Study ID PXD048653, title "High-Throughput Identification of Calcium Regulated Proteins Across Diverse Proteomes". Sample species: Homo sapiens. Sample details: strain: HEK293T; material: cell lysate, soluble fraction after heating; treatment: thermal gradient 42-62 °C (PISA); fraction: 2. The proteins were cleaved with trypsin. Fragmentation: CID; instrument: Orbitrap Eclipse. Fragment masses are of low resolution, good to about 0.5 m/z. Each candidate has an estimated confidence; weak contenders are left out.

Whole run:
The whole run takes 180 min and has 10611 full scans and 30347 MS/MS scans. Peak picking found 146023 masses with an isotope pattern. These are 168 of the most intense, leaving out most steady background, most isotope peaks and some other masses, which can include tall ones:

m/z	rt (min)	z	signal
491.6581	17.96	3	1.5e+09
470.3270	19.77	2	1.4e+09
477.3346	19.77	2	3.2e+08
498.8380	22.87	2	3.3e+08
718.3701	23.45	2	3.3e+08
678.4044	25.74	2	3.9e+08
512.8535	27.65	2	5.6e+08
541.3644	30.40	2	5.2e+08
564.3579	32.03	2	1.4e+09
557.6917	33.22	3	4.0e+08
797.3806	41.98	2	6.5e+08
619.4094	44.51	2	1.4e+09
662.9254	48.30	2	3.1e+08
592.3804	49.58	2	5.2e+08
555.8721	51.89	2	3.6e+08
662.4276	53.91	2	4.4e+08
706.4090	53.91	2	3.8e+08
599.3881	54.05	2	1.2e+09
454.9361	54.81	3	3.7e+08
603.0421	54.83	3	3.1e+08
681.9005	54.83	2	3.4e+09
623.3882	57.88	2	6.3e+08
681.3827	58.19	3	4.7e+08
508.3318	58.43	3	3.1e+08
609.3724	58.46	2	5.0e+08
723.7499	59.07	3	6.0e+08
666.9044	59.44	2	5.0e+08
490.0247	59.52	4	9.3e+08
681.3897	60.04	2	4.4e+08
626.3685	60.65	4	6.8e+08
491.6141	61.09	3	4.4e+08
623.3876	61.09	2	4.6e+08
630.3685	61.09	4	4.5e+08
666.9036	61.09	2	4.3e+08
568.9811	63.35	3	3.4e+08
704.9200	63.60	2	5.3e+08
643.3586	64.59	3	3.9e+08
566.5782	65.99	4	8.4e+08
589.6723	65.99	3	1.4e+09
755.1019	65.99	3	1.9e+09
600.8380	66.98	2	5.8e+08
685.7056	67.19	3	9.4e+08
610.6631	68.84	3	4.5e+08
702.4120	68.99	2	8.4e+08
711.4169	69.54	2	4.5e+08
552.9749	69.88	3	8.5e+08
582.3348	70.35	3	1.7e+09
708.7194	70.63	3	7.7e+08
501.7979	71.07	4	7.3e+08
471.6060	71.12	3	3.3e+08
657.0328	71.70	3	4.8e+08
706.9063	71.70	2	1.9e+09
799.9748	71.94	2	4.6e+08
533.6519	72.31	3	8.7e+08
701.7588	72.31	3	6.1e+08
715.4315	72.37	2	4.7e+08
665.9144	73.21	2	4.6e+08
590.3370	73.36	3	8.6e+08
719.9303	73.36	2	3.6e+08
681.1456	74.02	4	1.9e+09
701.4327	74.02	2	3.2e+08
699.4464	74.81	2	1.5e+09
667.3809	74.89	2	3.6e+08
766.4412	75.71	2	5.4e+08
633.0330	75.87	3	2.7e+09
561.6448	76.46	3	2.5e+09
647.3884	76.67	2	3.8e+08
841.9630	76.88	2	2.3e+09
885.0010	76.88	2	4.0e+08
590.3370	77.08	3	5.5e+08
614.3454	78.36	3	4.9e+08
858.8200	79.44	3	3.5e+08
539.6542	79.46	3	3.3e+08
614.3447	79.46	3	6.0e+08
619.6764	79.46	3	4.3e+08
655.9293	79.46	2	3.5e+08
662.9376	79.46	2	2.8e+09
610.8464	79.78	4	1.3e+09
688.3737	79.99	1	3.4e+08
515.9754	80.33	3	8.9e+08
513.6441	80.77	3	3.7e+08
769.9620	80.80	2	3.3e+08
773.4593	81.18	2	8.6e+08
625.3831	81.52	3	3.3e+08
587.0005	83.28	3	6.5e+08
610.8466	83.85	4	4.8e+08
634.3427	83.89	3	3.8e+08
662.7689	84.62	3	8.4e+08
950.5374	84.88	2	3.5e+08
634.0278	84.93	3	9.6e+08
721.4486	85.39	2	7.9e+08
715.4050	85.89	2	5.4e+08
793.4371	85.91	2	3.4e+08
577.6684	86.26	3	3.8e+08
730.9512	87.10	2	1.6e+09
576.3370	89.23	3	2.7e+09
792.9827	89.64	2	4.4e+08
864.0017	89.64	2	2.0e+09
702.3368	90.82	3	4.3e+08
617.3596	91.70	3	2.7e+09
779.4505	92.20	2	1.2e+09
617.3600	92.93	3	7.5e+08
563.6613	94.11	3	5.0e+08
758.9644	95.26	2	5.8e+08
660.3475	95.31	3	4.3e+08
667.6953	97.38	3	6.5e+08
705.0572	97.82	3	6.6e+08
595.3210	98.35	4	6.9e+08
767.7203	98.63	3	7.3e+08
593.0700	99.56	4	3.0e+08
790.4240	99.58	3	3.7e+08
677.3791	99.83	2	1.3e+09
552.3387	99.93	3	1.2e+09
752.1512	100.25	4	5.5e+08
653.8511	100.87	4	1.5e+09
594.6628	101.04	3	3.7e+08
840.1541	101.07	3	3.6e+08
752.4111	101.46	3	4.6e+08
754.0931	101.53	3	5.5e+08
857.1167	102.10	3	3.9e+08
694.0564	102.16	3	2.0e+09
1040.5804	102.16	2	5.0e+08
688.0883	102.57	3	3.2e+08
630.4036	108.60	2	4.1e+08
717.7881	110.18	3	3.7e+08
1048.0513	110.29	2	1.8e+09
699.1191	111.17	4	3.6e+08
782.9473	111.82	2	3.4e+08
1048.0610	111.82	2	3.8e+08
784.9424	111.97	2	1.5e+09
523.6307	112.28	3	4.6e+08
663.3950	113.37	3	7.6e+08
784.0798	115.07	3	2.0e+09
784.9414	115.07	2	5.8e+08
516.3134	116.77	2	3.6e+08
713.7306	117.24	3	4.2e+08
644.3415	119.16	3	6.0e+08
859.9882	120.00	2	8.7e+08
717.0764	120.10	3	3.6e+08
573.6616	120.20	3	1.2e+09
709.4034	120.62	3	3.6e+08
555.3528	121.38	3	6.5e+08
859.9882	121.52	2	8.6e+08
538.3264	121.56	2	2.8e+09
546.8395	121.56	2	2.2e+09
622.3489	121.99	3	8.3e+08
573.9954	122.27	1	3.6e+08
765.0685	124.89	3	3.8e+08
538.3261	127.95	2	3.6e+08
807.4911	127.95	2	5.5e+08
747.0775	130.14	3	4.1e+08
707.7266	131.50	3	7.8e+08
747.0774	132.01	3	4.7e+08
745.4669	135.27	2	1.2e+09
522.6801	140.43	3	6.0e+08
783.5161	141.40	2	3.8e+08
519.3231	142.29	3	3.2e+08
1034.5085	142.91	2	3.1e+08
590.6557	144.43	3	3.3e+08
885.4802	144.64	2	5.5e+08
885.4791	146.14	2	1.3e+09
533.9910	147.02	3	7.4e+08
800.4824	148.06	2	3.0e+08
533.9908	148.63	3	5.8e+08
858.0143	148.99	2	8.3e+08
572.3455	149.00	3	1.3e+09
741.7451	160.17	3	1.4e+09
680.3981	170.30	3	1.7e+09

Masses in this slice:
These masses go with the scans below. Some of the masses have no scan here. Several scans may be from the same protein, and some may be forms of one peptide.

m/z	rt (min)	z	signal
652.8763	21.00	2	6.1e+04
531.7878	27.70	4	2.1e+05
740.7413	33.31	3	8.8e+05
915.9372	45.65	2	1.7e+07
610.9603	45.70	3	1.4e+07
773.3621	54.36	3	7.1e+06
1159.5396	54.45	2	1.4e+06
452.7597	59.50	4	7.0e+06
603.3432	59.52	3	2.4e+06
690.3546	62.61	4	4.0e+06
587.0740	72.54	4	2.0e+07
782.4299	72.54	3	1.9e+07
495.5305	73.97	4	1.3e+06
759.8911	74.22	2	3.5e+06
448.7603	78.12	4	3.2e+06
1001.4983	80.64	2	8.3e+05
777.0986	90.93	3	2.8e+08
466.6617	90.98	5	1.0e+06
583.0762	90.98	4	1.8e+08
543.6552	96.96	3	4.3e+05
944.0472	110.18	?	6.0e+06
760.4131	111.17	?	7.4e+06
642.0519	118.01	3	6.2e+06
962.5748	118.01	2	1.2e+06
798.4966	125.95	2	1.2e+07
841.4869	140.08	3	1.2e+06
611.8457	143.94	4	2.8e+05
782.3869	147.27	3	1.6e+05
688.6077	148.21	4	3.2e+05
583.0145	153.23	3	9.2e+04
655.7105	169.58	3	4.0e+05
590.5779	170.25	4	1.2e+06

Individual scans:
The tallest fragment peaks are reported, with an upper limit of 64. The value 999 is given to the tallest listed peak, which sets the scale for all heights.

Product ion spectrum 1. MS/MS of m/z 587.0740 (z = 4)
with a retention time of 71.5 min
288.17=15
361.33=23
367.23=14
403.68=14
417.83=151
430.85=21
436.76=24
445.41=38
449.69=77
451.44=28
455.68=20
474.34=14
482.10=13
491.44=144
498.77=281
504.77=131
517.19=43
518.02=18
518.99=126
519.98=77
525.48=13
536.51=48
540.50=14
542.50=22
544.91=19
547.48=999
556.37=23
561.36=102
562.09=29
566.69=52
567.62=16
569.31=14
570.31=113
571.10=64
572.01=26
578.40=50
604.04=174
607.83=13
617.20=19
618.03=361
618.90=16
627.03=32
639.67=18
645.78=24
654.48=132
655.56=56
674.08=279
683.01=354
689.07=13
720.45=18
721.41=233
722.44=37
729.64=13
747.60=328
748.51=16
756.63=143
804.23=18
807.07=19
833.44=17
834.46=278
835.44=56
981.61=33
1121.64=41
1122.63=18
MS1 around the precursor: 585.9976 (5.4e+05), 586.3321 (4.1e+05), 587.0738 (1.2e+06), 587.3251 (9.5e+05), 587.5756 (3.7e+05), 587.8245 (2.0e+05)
Annotation: 451.44 is y1 +K(+304.21), 518.99 is y6++, 547.48 is y7++ +G, 604.04 is y8++ +I, 654.48 is y9++ +T, 683.01 is y10++ +G, 756.63 is y11++ +F, 504.77 is y11+++, 542.50 is y12+++ +I, 721.41 is b4, 834.46 is b5 +I, 417.83 is b5++, 981.61 is b6 +F, 491.44 is b6++, 570.31 is b8++ +GT, 627.03 is b9++ +I, 674.08 is y10-H2O++, 747.60 is y11-H2O++, 498.77 is y11-H2O+++, 1121.64 is b8-H2O, 561.36 is b8-H2O++, 618.03 is b9-H2O++, 722.44 is b4 iso1, 835.44 is b5 iso1, 1122.63 is b8-H2O iso1
Peptide call: (+304.21)-TGEEIFGTIGM(+15.99)RPNAK(+304.21)
Confidence in the match: 99%

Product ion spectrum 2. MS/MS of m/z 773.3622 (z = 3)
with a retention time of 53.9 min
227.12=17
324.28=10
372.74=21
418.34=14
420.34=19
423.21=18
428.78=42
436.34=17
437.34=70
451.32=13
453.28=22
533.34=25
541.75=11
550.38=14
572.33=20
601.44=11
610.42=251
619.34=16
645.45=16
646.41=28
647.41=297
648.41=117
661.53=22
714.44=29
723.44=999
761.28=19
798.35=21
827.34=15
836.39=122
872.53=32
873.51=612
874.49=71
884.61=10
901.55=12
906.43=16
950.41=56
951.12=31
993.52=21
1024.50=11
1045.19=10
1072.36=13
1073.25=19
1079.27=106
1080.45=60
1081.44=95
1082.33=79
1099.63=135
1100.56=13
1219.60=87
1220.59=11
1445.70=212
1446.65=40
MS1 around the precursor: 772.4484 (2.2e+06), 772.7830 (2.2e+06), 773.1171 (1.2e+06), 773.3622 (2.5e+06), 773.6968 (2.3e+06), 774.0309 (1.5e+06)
Annotation: 436.34 is y4, 648.41 is y6 +PD, 993.52 is y9 +SEE, 1219.60 is y11 +PE, 610.42 is y11++, 1445.70 is y13 +PE, 723.44 is y13++, 836.39 is y15++ +PE, 950.41 is y17++ +LN, 420.34 is b1 +(+304.21)-D, 647.41 is b3 +LN, 372.74 is b4++ +P, 873.51 is b5 +E, 437.34 is b5++, 1099.63 is b7 +PE, 714.44 is y13-H2O++, 874.49 is b5 iso1, 1100.56 is b7 iso1, 1220.59 is y11 iso1, 1446.65 is y13 iso1
Peptide call: (+304.21)-DLNPEPEPESEEPDGGFR
Confidence in the match: 99%

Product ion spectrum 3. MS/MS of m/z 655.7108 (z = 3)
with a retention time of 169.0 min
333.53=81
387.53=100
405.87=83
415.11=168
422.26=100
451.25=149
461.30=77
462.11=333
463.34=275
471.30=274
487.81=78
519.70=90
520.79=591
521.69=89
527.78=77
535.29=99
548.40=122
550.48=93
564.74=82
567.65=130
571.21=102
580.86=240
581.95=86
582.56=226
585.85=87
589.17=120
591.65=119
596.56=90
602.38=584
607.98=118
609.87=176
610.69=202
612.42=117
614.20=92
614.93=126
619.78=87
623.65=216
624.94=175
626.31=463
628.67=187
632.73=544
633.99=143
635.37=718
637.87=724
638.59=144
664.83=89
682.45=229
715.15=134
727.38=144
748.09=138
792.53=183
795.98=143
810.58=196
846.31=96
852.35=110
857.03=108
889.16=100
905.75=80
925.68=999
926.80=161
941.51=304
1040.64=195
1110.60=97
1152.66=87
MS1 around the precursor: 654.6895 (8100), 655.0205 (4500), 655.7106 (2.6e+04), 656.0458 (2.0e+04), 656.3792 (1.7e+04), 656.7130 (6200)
Annotation: 602.38 is y5, 415.11 is y7++ +LL, 925.68 is y8 +P, 941.51 is b6, 1040.64 is b7 +V, 520.79 is b7++, 626.31 is b9++ +PL, 682.45 is b10++ +L, 795.98 is b12++ +QV, 792.53 is b5-H2O, 810.58 is b5 or y7-H2O, 926.80 is y8 iso1
Peptide call: (+304.21)-M(+15.99)ITGSMVPLLQVISR
Confidence in the match: 85%

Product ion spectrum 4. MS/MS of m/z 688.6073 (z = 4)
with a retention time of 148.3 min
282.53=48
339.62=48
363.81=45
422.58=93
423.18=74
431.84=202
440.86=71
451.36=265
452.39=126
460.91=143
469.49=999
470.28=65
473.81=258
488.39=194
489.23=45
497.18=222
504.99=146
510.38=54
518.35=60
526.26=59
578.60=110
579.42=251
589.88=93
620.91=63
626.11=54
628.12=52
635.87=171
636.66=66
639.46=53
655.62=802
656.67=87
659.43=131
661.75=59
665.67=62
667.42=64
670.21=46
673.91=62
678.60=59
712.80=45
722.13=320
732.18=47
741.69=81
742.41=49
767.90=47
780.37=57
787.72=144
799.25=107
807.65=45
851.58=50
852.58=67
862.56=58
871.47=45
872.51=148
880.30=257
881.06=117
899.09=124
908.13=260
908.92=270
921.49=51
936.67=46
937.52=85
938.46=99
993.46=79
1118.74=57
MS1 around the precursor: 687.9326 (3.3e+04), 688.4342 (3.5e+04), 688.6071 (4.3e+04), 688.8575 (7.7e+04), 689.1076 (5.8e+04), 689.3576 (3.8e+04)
Annotation: 451.36 is y1 +K(+304.21), 579.42 is y2 +Q, 363.81 is y3++ +F, 937.52 is y5 +PN, 469.49 is y5++, 504.99 is y6++ +A, 578.60 is y7++ +F, 635.87 is y8++ +D, 722.13 is y10++ +AT, 787.72 is y11++ +M, 851.58 is y12++ +Q, 936.67 is y14++ +LG, 518.35 is b3 +(+304.21)-AAA, 993.46 is b7, 589.88 is b9++ +GQ, 655.62 is b10++ +M, 741.69 is b12++ +AT, 799.25 is b13++ +D, 872.51 is b14++ +F, 908.13 is b15++ +A, 862.56 is b6-H2O, 899.09 is b15-H2O++, 880.30 is y13++ or b6
Peptide call: (+304.21)-AAAC(+57.02)TTLGQMATDFAPNFQK(+304.21)
Confidence in the match: 99%

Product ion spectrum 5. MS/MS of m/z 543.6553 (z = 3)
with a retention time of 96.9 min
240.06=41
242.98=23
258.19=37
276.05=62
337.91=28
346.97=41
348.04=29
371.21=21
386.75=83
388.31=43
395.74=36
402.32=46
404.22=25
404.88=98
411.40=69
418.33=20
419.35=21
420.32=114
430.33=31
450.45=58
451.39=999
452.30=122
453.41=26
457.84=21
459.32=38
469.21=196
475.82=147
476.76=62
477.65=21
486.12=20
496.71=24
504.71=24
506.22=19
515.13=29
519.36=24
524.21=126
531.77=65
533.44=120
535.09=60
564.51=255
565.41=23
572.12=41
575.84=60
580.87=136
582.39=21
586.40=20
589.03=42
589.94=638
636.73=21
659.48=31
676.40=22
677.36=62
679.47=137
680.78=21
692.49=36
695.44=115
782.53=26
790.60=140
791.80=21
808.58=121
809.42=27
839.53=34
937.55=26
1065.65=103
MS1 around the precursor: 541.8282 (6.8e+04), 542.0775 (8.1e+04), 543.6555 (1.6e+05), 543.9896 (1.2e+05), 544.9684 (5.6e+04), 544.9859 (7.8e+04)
Annotation: 451.39 is y1 +K(+304.21), 564.51 is y2 +L, 411.40 is y4++ +QE, 695.44 is b3 +(+304.21)-FEN, 808.58 is b4 +L, 404.88 is b4++, 469.21 is b5++ +Q, 1065.65 is b6 +E, 533.44 is b6++, 790.60 is b4-H2O, 565.41 is y2 iso1, 809.42 is b4 iso1
Peptide call: (+304.21)-FENLQELK(+304.21)
Confidence in the match: 95%

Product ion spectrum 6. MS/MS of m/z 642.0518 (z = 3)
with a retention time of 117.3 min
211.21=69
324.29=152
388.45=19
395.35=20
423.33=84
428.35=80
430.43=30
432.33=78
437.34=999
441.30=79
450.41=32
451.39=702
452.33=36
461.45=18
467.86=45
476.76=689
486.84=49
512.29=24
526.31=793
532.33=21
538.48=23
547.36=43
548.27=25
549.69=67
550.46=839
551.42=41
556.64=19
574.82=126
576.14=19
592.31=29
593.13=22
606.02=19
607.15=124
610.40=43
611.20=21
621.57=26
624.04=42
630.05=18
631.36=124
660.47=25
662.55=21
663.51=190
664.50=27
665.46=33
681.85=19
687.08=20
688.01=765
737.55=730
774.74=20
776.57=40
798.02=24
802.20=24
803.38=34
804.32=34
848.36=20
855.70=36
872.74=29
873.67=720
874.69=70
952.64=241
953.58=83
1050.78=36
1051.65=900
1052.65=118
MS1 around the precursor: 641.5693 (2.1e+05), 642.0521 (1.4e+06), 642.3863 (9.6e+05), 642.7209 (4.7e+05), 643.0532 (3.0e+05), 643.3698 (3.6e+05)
Annotation: 451.39 is y1 +K(+304.21), 550.46 is y2 +V, 663.51 is y3 +L, 776.57 is y4 +L, 873.67 is y5 +P, 437.34 is y5++, 486.84 is y6++ +V, 665.46 is b3 +(+304.21)-SLC(+57.02), 952.64 is b6 +SEA, 476.76 is b6++, 1051.65 is b7 +V, 526.31 is b7++, 574.82 is b8++ +P, 631.36 is b9++ +L, 688.01 is b10++ +L, 737.55 is b11++ +V, 855.70 is y5-H2O, 452.33 is y1 iso1, 551.42 is y2 iso1, 664.50 is y3 iso1, 874.69 is y5 iso1, 953.58 is b6 iso1, 1052.65 is b7 iso1
Peptide call: (+304.21)-SLC(+57.02)SEAVPLLVK(+304.21)
Confidence in the match: 99%

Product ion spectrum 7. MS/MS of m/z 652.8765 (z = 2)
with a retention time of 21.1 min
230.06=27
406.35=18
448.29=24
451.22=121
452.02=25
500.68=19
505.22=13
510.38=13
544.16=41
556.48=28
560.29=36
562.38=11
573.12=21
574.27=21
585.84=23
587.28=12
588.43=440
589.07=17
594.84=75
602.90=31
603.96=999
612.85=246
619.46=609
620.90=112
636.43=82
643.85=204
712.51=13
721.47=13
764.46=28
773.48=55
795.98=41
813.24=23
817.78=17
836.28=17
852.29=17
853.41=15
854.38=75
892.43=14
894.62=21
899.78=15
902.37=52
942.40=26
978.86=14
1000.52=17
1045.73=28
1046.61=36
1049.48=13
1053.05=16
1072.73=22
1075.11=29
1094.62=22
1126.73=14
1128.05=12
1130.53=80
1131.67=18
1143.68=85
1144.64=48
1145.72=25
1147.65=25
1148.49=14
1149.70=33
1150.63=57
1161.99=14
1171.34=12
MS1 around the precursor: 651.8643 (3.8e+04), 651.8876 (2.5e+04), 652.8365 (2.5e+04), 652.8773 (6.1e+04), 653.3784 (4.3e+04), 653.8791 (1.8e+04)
Annotation: none
Peptide call: no peptide assigned

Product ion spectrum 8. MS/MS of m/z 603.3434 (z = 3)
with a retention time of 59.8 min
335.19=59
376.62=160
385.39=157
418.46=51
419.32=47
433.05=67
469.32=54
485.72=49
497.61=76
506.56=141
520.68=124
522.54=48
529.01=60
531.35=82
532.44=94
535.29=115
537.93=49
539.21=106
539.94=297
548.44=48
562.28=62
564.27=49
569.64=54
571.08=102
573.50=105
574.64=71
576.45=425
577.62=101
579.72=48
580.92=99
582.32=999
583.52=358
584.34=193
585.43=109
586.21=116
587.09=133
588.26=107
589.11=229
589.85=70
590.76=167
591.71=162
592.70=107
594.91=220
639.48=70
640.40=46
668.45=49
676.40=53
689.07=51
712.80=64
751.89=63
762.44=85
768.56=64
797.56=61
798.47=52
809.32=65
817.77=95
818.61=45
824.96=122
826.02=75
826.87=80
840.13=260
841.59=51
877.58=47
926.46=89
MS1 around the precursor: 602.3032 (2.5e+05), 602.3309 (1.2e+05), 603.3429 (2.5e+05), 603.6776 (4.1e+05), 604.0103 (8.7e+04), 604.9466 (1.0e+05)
Annotation: 532.44 is y4, 797.56 is y7 +GHA, 926.46 is y8 +E, 520.68 is y9++ +L, 571.08 is y10++ +T, 418.46 is b1 +(+304.21)-L, 531.35 is b2 +L, 668.45 is b3 +H, 506.56 is b6++ +TLE, 535.29 is b7++ +G, 817.77 is b12++, 586.21 is y5-NH3, 385.39 is y3 or b4++
Peptide call: (+304.21)-LLHTLEGHAM(+15.99)PIR
Confidence in the match: 99%

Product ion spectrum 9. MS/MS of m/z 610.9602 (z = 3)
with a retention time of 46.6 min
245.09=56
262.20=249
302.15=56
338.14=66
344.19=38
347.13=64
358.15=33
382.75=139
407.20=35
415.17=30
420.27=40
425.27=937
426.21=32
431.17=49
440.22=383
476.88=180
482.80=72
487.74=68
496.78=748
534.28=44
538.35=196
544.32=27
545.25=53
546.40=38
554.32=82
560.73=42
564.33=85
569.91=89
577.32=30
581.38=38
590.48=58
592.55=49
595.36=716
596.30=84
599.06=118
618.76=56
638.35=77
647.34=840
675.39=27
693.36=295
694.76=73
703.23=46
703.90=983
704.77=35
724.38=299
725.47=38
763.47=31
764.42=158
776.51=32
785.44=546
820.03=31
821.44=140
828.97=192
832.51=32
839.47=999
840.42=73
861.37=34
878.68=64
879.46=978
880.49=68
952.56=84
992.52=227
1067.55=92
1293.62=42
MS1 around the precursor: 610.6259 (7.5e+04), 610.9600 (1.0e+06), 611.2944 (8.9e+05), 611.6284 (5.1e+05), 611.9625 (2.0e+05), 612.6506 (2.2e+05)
Annotation: 262.20 is y2 +SR, 425.27 is y3 +Y, 538.35 is y4 +L, 595.36 is y5 +G, 724.38 is y6 +E, 839.47 is y7 +D, 952.56 is y8 +I, 476.88 is y8++, 1067.55 is y9 +D, 534.28 is y9++, 569.91 is y10++ +A, 564.33 is b3 +(+304.21)-N(+0.98)GS, 693.36 is b4 +E, 764.42 is b5 +A, 382.75 is b5++, 879.46 is b6 +D, 440.22 is b6++, 992.52 is b7 +I, 496.78 is b7++, 554.32 is b8++ +D, 618.76 is b9++ +E, 1293.62 is b10 +G, 647.34 is b10++, 703.90 is b11++ +L, 785.44 is b12++ +Y, 828.97 is b13++ +S, 407.20 is y3-H2O, 577.32 is y5-H2O, 821.44 is y7-H2O, 675.39 is b4-H2O, 861.37 is b6-H2O, 487.74 is b7-H2O++, 545.25 is b8-H2O++, 638.35 is b10-H2O++, 776.51 is b12-H2O++, 820.03 is b13-H2O++, 426.21 is y3 iso1, 596.30 is y5 iso1, 725.47 is y6 iso1, 840.42 is y7 iso1, 880.49 is b6 iso1
Peptide call: (+304.21)-N(+0.98)GSEADIDEGLYSR
Confidence in the match: 98%

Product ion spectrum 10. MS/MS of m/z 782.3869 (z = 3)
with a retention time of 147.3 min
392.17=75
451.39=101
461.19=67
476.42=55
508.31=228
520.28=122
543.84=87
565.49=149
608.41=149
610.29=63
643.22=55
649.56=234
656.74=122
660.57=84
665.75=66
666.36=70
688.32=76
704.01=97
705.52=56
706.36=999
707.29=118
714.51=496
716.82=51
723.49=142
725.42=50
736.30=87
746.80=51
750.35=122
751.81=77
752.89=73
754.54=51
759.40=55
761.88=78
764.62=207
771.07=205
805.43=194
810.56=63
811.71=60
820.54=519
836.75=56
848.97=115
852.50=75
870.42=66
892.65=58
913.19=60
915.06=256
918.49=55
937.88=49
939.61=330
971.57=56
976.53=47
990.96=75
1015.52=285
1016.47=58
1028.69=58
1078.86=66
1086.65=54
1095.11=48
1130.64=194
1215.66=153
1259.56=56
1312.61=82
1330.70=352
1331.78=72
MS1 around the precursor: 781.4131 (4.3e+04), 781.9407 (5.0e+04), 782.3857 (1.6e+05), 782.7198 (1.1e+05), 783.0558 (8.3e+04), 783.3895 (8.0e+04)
Annotation: 520.28 is y4, 706.36 is y6 +GE, 805.43 is y7 +V, 918.49 is y8 +L, 1015.52 is y9 +P, 508.31 is y9++, 1130.64 is y10 +D, 1259.56 is y11 +E, 704.01 is y12++ +F, 565.49 is b2 +(+304.21)-LF, 723.49 is b4 +SA, 810.56 is b5 +S, 939.61 is b6 +E, 1086.65 is b7 +F, 543.84 is b7++, 1215.66 is b8 +E, 608.41 is b8++, 1330.70 is b9 +D, 714.51 is b10++ +P, 771.07 is b11++ +L, 820.54 is b12++ +V, 848.97 is b13++ +G, 688.32 is y6-H2O, 759.40 is y13-H2O++, 1312.61 is b9-H2O, 707.29 is y6 iso1, 1016.47 is y9 iso1, 1331.78 is b9 iso1
Peptide call: (+304.21)-LFSASEFEDPLVGEDTER
Confidence in the match: 99%

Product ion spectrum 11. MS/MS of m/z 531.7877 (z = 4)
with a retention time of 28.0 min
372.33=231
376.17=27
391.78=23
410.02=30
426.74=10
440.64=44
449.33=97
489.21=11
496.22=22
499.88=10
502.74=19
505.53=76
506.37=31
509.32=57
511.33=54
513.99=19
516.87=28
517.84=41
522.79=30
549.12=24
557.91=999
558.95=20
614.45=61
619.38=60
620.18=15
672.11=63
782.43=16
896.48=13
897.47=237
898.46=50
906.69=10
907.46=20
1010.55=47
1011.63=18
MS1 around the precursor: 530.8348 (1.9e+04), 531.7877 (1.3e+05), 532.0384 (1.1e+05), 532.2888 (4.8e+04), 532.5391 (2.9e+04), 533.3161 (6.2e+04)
Annotation: 509.32 is y6++, 557.91 is y7++ +P, 372.33 is y7+++, 614.45 is y8++ +I, 672.11 is y9++ +D, 376.17 is b1 +(+304.21)-A, 619.38 is b3 +EN, 782.43 is b4 +Y, 897.47 is b5 +D, 449.33 is b5++, 1010.55 is b6 +I, 620.18 is b3 iso1, 898.46 is b5 iso1, 1011.63 is b6 iso1
Peptide call: (+304.21)-AENYDIPSADRHK(+304.21)
Confidence in the match: 99%

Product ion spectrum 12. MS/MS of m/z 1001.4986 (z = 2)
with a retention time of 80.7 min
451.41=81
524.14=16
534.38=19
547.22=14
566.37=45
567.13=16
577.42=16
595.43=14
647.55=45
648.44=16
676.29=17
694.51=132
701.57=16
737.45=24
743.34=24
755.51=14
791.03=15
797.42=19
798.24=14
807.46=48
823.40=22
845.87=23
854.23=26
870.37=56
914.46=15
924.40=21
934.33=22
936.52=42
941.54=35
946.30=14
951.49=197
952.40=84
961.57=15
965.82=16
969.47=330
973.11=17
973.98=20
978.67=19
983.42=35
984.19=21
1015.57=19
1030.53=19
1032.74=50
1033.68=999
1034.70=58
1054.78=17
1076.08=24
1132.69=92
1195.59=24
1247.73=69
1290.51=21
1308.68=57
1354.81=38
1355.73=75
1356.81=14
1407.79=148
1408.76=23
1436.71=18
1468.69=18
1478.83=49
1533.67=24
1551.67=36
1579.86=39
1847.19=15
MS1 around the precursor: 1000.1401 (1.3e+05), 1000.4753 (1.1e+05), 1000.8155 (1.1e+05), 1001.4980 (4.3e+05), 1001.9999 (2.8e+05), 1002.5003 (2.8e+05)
Annotation: 451.41 is y1 +K(+304.21), 566.37 is y2 +D, 694.51 is y3 +Q, 807.46 is y4 +L, 936.52 is y5 +E, 1033.68 is y6 +P, 1132.69 is y7 +V, 1247.73 is y8 +D, 1407.79 is y9 +C(+57.02), 1478.83 is y10 +A, 1579.86 is y11 +T, 870.37 is b7, 969.47 is b8 +V, 1195.59 is b10 +PE, 1308.68 is b11 +L, 1436.71 is b12 +Q, 1551.67 is b13 +D, 737.45 is b6-H2O, 951.49 is b8-H2O, 1290.51 is b11-H2O, 1533.67 is b13-H2O, 941.54 is a8, 1034.70 is y6 iso1
Peptide call: FFQTAC(+57.02)DVPELQDK(+304.21)
Confidence in the match: 99%

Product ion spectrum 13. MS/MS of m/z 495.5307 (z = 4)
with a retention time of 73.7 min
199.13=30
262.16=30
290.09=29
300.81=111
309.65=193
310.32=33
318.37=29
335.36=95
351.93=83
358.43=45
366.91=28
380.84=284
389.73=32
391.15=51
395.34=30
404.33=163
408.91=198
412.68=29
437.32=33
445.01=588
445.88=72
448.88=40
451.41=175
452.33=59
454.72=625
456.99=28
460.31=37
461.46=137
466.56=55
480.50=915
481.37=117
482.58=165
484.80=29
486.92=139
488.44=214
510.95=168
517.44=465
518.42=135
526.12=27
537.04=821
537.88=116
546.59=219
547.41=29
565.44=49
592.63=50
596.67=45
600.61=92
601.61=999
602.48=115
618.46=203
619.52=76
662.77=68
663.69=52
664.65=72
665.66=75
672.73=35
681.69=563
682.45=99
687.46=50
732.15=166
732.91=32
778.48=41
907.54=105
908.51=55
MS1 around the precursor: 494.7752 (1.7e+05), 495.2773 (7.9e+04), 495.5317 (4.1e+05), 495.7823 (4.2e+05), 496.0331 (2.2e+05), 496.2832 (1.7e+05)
Annotation: 451.41 is y1 +K(+304.21), 565.44 is y2 +N, 351.93 is y3++ +H, 445.01 is y4++ +W, 480.50 is y5++ +A, 537.04 is y6++ +I, 601.61 is y7++ +E, 681.69 is y8++ +C(+57.02), 732.15 is y9++ +T, 488.44 is y9+++, 404.33 is b1 +(+304.21)-V, 517.44 is b2 +I, 618.46 is b3 +T, 778.48 is b4 +C(+57.02), 907.54 is b5 +E, 510.95 is b6++ +I, 546.59 is b7++ +A, 454.72 is b5++ or y8+++, 452.33 is y1 iso1, 518.42 is b2 iso1, 619.52 is b3 iso1, 908.51 is b5 iso1
Peptide call: (+304.21)-VITC(+57.02)EIAWHNK(+304.21)
Confidence in the match: 99%

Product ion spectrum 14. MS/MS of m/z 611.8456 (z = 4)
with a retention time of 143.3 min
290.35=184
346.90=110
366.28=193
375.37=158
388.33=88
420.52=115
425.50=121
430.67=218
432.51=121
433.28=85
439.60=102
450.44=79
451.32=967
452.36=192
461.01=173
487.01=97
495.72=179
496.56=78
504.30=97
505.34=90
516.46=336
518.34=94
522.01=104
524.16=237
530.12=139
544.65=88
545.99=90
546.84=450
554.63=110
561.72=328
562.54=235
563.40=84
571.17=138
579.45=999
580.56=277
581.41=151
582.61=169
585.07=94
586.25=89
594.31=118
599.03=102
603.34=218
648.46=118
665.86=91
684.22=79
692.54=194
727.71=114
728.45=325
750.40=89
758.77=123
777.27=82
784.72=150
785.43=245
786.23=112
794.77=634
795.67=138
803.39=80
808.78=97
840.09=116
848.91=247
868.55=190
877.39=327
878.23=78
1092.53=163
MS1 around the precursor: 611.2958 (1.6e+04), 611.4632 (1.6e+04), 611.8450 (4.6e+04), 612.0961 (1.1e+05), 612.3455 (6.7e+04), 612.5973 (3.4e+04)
Annotation: 451.32 is y1 +K(+304.21), 579.45 is y2 +Q, 290.35 is y2++, 692.54 is y3 +L, 346.90 is y3++, 420.52 is y4++ +F, 784.72 is y11++, 848.91 is y12++ +Q, 648.46 is b3 +(+304.21)-SQQ, 603.34 is b8++, 803.39 is b12++, 794.77 is b12-H2O++, 877.39 is b5 or b13++, 452.36 is y1 iso1, 580.56 is y2 iso1
Peptide call: (+304.21)-SQQTQLNTDLTAFLQK(+304.21)
Confidence in the match: 99%

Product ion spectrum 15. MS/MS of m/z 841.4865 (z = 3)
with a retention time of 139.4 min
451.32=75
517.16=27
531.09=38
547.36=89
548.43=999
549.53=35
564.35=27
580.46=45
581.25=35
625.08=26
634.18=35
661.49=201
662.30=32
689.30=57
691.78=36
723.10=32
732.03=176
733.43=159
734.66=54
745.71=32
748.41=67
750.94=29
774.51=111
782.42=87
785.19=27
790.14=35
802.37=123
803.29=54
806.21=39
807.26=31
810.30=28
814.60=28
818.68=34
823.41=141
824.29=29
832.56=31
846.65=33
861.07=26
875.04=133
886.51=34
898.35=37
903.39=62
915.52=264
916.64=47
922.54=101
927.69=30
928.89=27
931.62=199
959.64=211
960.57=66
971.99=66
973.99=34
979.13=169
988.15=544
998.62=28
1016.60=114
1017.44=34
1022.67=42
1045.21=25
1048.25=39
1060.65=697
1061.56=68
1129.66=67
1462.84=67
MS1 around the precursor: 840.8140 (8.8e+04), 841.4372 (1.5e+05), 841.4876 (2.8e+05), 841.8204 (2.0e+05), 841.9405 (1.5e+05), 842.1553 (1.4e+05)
Annotation: 451.32 is y1 +K(+304.21), 548.43 is y2 +P, 661.49 is y3 +L, 774.51 is y4 +L, 547.36 is y7++ +DGF, 1462.84 is y11, 732.03 is y11++, 782.42 is y12++ +T, 733.43 is b5, 846.65 is b6 +I, 959.64 is b7 +L, 1060.65 is b8 +T, 875.04 is b15++, 988.15 is b17++ +LL, 922.54 is b16-H2O++, 979.13 is b17-H2O++, 931.62 is b16++ or a7, 549.53 is y2 iso1, 662.30 is y3 iso1, 960.57 is b7 iso1, 1061.56 is b8 iso1
Peptide call: (+304.21)-SANGVILTPGNTDGFLLPK(+304.21)
Confidence in the match: 99%

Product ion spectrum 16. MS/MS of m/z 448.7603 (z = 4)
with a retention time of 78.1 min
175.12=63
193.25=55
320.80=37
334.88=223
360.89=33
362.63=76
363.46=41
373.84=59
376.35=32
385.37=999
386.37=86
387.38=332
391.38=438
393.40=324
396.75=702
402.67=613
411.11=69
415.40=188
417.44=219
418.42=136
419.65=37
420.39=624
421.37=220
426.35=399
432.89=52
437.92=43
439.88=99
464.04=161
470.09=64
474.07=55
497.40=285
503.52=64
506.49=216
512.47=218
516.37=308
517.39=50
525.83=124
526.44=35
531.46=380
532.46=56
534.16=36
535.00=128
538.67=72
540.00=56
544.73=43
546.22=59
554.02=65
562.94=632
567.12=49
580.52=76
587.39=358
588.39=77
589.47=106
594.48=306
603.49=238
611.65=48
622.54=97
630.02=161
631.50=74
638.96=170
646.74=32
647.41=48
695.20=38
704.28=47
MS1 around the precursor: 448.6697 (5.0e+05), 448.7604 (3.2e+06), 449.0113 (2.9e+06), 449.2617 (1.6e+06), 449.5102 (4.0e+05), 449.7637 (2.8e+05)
Compared with scan 8, the neutral mass is about 16.00 Da lighter. The peaks in common include scan 8's b2, b6++ and b7++. Moved by the same mass, divided by the ion's charge: scan 8's y4 to 516.37, y9++ to 512.47, y10++ to 562.94.
Annotation: 175.12 is y1 +R, 385.37 is y3 +PI, 516.37 is y4 +M, 587.39 is y5 +A, 391.38 is y7++ +GH, 512.47 is y9++ +LE, 562.94 is y10++ +T, 631.50 is y11++ +H, 531.46 is b2 +(+304.21)-LL, 334.88 is b3++ +H, 506.49 is b6++ +TLE, 535.00 is b7++ +G, 603.49 is b8++ +H, 402.67 is b8+++, 638.96 is b9++ +A, 426.35 is b9+++, 622.54 is y11-H2O++, 497.40 is b6-H2O++, 525.83 is b7-H2O++, 594.48 is b8-H2O++, 630.02 is b9-H2O++, 386.37 is y3 iso1, 517.39 is y4 iso1, 532.46 is b2 iso1, 588.39 is y5 iso1
Peptide call: (+304.21)-LLHTLEGHAMPIR
Confidence in the match: 99%

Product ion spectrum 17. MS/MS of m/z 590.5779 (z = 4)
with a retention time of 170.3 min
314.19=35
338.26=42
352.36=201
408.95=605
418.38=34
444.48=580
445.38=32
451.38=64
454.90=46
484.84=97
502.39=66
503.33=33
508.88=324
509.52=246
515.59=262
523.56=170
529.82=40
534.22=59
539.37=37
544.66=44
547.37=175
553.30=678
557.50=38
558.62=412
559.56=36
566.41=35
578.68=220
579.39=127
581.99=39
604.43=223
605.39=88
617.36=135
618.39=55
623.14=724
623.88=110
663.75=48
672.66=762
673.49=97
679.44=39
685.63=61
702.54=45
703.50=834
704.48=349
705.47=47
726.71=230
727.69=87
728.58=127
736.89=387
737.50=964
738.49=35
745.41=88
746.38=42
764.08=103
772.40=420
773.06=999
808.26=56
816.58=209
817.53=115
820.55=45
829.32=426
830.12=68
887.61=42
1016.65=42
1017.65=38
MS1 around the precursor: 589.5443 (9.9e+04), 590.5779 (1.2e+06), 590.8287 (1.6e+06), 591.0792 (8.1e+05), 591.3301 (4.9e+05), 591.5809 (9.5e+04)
Annotation: 502.39 is y4, 617.36 is y5 +D, 745.41 is y6 +Q, 454.90 is y7++ +Y, 523.56 is y8++ +H, 623.14 is y10++ +AQ, 672.66 is y11++ +V, 736.89 is y12++ +E, 772.40 is y13++ +A, 515.59 is y13+++, 829.32 is y14++ +L, 553.30 is y14+++, 418.38 is b1 +(+304.21)-L, 547.37 is b2 +E, 604.43 is b3 +G, 703.50 is b4 +V, 352.36 is b4++, 816.58 is b5 +L, 887.61 is b6 +A, 1016.65 is b7 +E, 726.71 is b11++, 605.39 is b3 iso1, 618.39 is y5 iso1, 704.48 is b4 iso1, 746.38 is y6 iso1, 817.53 is b5 iso1
Peptide call: (+304.21)-LEGVLAEVAQHYQDTLIR
Confidence in the match: 99%

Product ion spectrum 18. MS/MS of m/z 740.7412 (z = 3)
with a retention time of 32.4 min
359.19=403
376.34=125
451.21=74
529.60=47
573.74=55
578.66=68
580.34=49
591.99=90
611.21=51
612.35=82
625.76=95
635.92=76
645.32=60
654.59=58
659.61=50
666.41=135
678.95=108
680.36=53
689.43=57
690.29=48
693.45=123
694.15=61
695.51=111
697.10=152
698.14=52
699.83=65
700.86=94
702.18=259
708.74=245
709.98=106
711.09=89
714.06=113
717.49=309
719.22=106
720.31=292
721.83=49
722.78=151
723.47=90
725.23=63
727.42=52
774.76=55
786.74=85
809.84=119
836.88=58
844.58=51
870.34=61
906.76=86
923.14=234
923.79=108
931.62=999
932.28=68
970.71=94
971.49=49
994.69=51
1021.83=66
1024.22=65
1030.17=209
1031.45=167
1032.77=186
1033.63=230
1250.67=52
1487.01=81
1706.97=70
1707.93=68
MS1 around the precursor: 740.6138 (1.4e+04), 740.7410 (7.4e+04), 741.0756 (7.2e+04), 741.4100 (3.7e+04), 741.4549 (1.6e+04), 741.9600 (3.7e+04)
Annotation: 359.19 is y3 +PSR, 702.18 is y10++, 809.84 is y12++ +SE, 923.14 is y14++ +PE, 376.34 is b1 +(+304.21)-A, 689.43 is b4 +PES, 1250.67 is b6 +EK(+304.21), 625.76 is b6++, 931.62 is b12++, 700.86 is b8-H2O++
Peptide call: (+304.21)-APESEK(+304.21)PAQSLDPSR
Confidence in the match: 85%

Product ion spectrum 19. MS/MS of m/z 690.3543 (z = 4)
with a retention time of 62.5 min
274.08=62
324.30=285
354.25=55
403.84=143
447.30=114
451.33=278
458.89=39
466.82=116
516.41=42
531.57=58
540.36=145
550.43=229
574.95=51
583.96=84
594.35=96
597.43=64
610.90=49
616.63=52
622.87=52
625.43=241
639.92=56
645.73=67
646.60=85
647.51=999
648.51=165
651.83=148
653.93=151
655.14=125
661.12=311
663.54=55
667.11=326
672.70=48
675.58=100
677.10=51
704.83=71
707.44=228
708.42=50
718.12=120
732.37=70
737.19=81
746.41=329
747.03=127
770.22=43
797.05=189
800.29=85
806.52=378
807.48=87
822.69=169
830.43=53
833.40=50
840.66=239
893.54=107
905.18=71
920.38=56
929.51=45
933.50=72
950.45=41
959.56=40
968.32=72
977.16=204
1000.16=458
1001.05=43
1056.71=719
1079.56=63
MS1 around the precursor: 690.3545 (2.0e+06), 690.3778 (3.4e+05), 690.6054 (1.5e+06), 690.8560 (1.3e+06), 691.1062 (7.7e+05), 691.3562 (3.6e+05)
Annotation: 451.33 is y1 +K(+304.21), 550.43 is y2 +V, 647.51 is y3 +P, 324.30 is y3++, 458.89 is y5++ +RL, 516.41 is y6++ +D, 661.12 is y8++ +C(+57.02)E, 718.12 is y9++ +N, 746.41 is y10++ +G, 797.05 is y11++ +T, 840.66 is y12++ +S, 905.18 is y13++ +E, 977.16 is y15++ +SG, 594.35 is b2 +(+304.21)-C(+57.02)E, 707.44 is b3 +L, 806.52 is b4 +V, 403.84 is b4++, 893.54 is b5 +S, 447.30 is b5++, 950.45 is b6 +G, 1079.56 is b7 +E, 540.36 is b7++, 583.96 is b8++ +S, 800.29 is b12++, 1000.16 is b15++ +EDR, 1056.71 is b16++ +L, 625.43 is b9-H2O++, 653.93 is b10-H2O++, 648.51 is y3 iso1, 708.42 is b3 iso1, 807.48 is b4 iso1
Peptide call: (+304.21)-C(+57.02)ELVSGESTGNC(+57.02)EDRLPVK(+304.21)
Confidence in the match: 99%

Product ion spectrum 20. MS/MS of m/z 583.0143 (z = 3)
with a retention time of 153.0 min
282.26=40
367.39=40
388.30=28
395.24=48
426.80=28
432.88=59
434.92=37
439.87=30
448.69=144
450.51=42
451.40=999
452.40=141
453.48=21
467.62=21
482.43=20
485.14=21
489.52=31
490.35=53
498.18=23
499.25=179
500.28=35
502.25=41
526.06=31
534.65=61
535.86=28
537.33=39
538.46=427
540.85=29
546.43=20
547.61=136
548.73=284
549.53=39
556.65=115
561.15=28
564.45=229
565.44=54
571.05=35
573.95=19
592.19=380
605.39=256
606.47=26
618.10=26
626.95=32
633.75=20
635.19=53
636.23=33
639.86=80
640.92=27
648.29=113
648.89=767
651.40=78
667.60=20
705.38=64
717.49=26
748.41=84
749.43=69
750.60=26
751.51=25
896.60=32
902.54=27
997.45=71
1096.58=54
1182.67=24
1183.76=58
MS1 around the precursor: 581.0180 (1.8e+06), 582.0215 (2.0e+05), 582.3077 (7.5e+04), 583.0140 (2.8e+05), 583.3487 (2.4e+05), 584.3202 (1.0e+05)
Annotation: 451.40 is y1 +K(+304.21), 564.45 is y2 +L, 651.40 is y3 +S, 434.92 is b4++, 1096.58 is b6 +DI, 548.73 is b6++, 1183.76 is b7 +S, 592.19 is b7++, 648.89 is b8++ +L, 546.43 is y2-H2O, 547.61 is y2-NH3, 639.86 is b8-H2O++, 452.40 is y1 iso1, 565.44 is y2 iso1
Peptide call: (+304.21)-IYWTDISLK(+304.21)
Confidence in the match: 95%

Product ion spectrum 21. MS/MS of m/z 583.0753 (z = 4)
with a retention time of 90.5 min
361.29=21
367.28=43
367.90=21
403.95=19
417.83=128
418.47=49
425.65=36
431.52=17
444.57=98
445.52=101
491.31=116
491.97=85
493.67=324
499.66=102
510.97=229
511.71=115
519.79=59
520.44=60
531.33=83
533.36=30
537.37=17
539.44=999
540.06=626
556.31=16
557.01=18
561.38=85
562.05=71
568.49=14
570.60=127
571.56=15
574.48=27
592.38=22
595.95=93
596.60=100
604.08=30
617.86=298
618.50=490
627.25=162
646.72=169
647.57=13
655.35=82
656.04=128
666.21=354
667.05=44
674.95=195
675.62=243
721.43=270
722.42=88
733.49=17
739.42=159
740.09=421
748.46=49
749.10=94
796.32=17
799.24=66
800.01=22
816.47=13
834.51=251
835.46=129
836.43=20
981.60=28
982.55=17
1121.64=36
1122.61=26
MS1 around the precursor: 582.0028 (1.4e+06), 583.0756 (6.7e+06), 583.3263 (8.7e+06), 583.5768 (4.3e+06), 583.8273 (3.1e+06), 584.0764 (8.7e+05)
Against scan 1, this peptide measures about 15.99 Da lighter. The peaks in common include scan 1's b4, b5, b5++, b6, b8++ and b9++. Moved by the same mass, divided by the ion's charge: scan 1's y6++ to 510.97, y7++ to 539.44, y8++ to 595.95, y10++ to 674.95, y11++ to 748.46.
Annotation: 367.28 is y4++, 445.52 is y5++ +R, 510.97 is y6++ +M, 539.44 is y7++ +G, 595.95 is y8++ +I, 674.95 is y10++ +GT, 748.46 is y11++ +F, 499.66 is y11+++, 592.38 is b3 +(+304.21)-TGE, 721.43 is b4 +E, 834.51 is b5 +I, 417.83 is b5++, 981.60 is b6 +F, 570.60 is b8++ +GT, 627.25 is b9++ +I, 655.35 is b10++ +G, 799.24 is b12++ +MR, 739.42 is y11-H2O++, 1121.64 is b8-H2O, 561.38 is b8-H2O++, 617.86 is b9-H2O++, 646.72 is y9++ or b10-H2O++, 722.42 is b4 iso1, 835.46 is b5 iso1, 982.55 is b6 iso1, 1122.61 is b8-H2O iso1
Peptide call: (+304.21)-TGEEIFGTIGMRPNAK(+304.21)
Confidence in the match: 99%

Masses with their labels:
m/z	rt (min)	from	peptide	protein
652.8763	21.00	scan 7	unknown	-
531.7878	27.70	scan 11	(+304.21)-AENYDIPSADRHK(+304.21)	UBA1
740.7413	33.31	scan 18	(+304.21)-APESEK(+304.21)PAQSLDPSR	PPP1R12C
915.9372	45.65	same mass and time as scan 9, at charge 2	(+304.21)-N(+0.98)GSEADIDEGLYSR	UBA1
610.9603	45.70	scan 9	(+304.21)-N(+0.98)GSEADIDEGLYSR	UBA1
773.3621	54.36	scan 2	(+304.21)-DLNPEPEPESEEPDGGFR	PPP1R12C
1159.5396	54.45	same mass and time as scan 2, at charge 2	(+304.21)-DLNPEPEPESEEPDGGFR	PPP1R12C
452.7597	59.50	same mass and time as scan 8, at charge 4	(+304.21)-LLHTLEGHAM(+15.99)PIR	SKIC8
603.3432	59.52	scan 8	(+304.21)-LLHTLEGHAM(+15.99)PIR	SKIC8
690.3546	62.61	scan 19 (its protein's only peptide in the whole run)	(+304.21)-C(+57.02)ELVSGESTGNC(+57.02)EDRLPVK(+304.21)	BPTF (rests on one peptide)
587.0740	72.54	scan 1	(+304.21)-TGEEIFGTIGM(+15.99)RPNAK(+304.21)	PRMT1
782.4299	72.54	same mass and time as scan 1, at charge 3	(+304.21)-TGEEIFGTIGM(+15.99)RPNAK(+304.21)	PRMT1
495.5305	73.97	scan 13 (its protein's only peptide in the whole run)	(+304.21)-VITC(+57.02)EIAWHNK(+304.21)	CHAF1B (rests on one peptide)
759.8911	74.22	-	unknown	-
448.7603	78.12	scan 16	(+304.21)-LLHTLEGHAMPIR	SKIC8
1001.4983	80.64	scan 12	FFQTAC(+57.02)DVPELQDK(+304.21)	IQGAP1
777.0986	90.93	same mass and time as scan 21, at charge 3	(+304.21)-TGEEIFGTIGMRPNAK(+304.21)	PRMT1
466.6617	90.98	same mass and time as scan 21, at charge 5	(+304.21)-TGEEIFGTIGMRPNAK(+304.21)	PRMT1
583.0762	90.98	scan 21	(+304.21)-TGEEIFGTIGMRPNAK(+304.21)	PRMT1
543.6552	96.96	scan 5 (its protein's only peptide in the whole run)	(+304.21)-FENLQELK(+304.21)	ZDHHC6 (rests on one peptide)
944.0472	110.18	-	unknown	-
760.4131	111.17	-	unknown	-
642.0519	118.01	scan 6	(+304.21)-SLC(+57.02)SEAVPLLVK(+304.21)	RANBP6
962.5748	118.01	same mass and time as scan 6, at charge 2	(+304.21)-SLC(+57.02)SEAVPLLVK(+304.21)	RANBP6
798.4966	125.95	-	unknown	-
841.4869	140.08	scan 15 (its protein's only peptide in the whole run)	(+304.21)-SANGVILTPGNTDGFLLPK(+304.21)	TRPT1 (rests on one peptide)
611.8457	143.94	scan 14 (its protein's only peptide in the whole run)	(+304.21)-SQQTQLNTDLTAFLQK(+304.21)	RWDD2B (rests on one peptide)
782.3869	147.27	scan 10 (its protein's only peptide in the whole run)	(+304.21)-LFSASEFEDPLVGEDTER	FDFT1 (rests on one peptide)
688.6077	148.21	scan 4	(+304.21)-AAAC(+57.02)TTLGQMATDFAPNFQK(+304.21)	RANBP6
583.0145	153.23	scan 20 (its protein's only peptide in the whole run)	(+304.21)-IYWTDISLK(+304.21)	LRP6 (rests on one peptide)
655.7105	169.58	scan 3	(+304.21)-M(+15.99)ITGSMVPLLQVISR	UBE3C
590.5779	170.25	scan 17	(+304.21)-LEGVLAEVAQHYQDTLIR	IQGAP1

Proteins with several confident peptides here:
- Scans 2 and 18: 2 peptides of Protein phosphatase 1 regulatory subunit 12C (PPP1R12C, Q9BZL4). These scans cover residues 578-592 and 667-684 of its 782 residues.
- Scans 4 and 6: 2 peptides of Ran-binding protein 6 (RANBP6, O60518). These scans cover residues 425-444 and 950-961 of its 1105 residues.
- Scans 9 and 11: 2 peptides of Ubiquitin-like modifier-activating enzyme 1 (UBA1, P22314). These scans cover residues 44-57 and 870-882 of its 1058 residues.
- Scans 12 and 17: 2 peptides of Ras GTPase-activating-like protein IQGAP1 (IQGAP1, P46940). These scans cover residues 568-585 and 1265-1278 of its 1657 residues.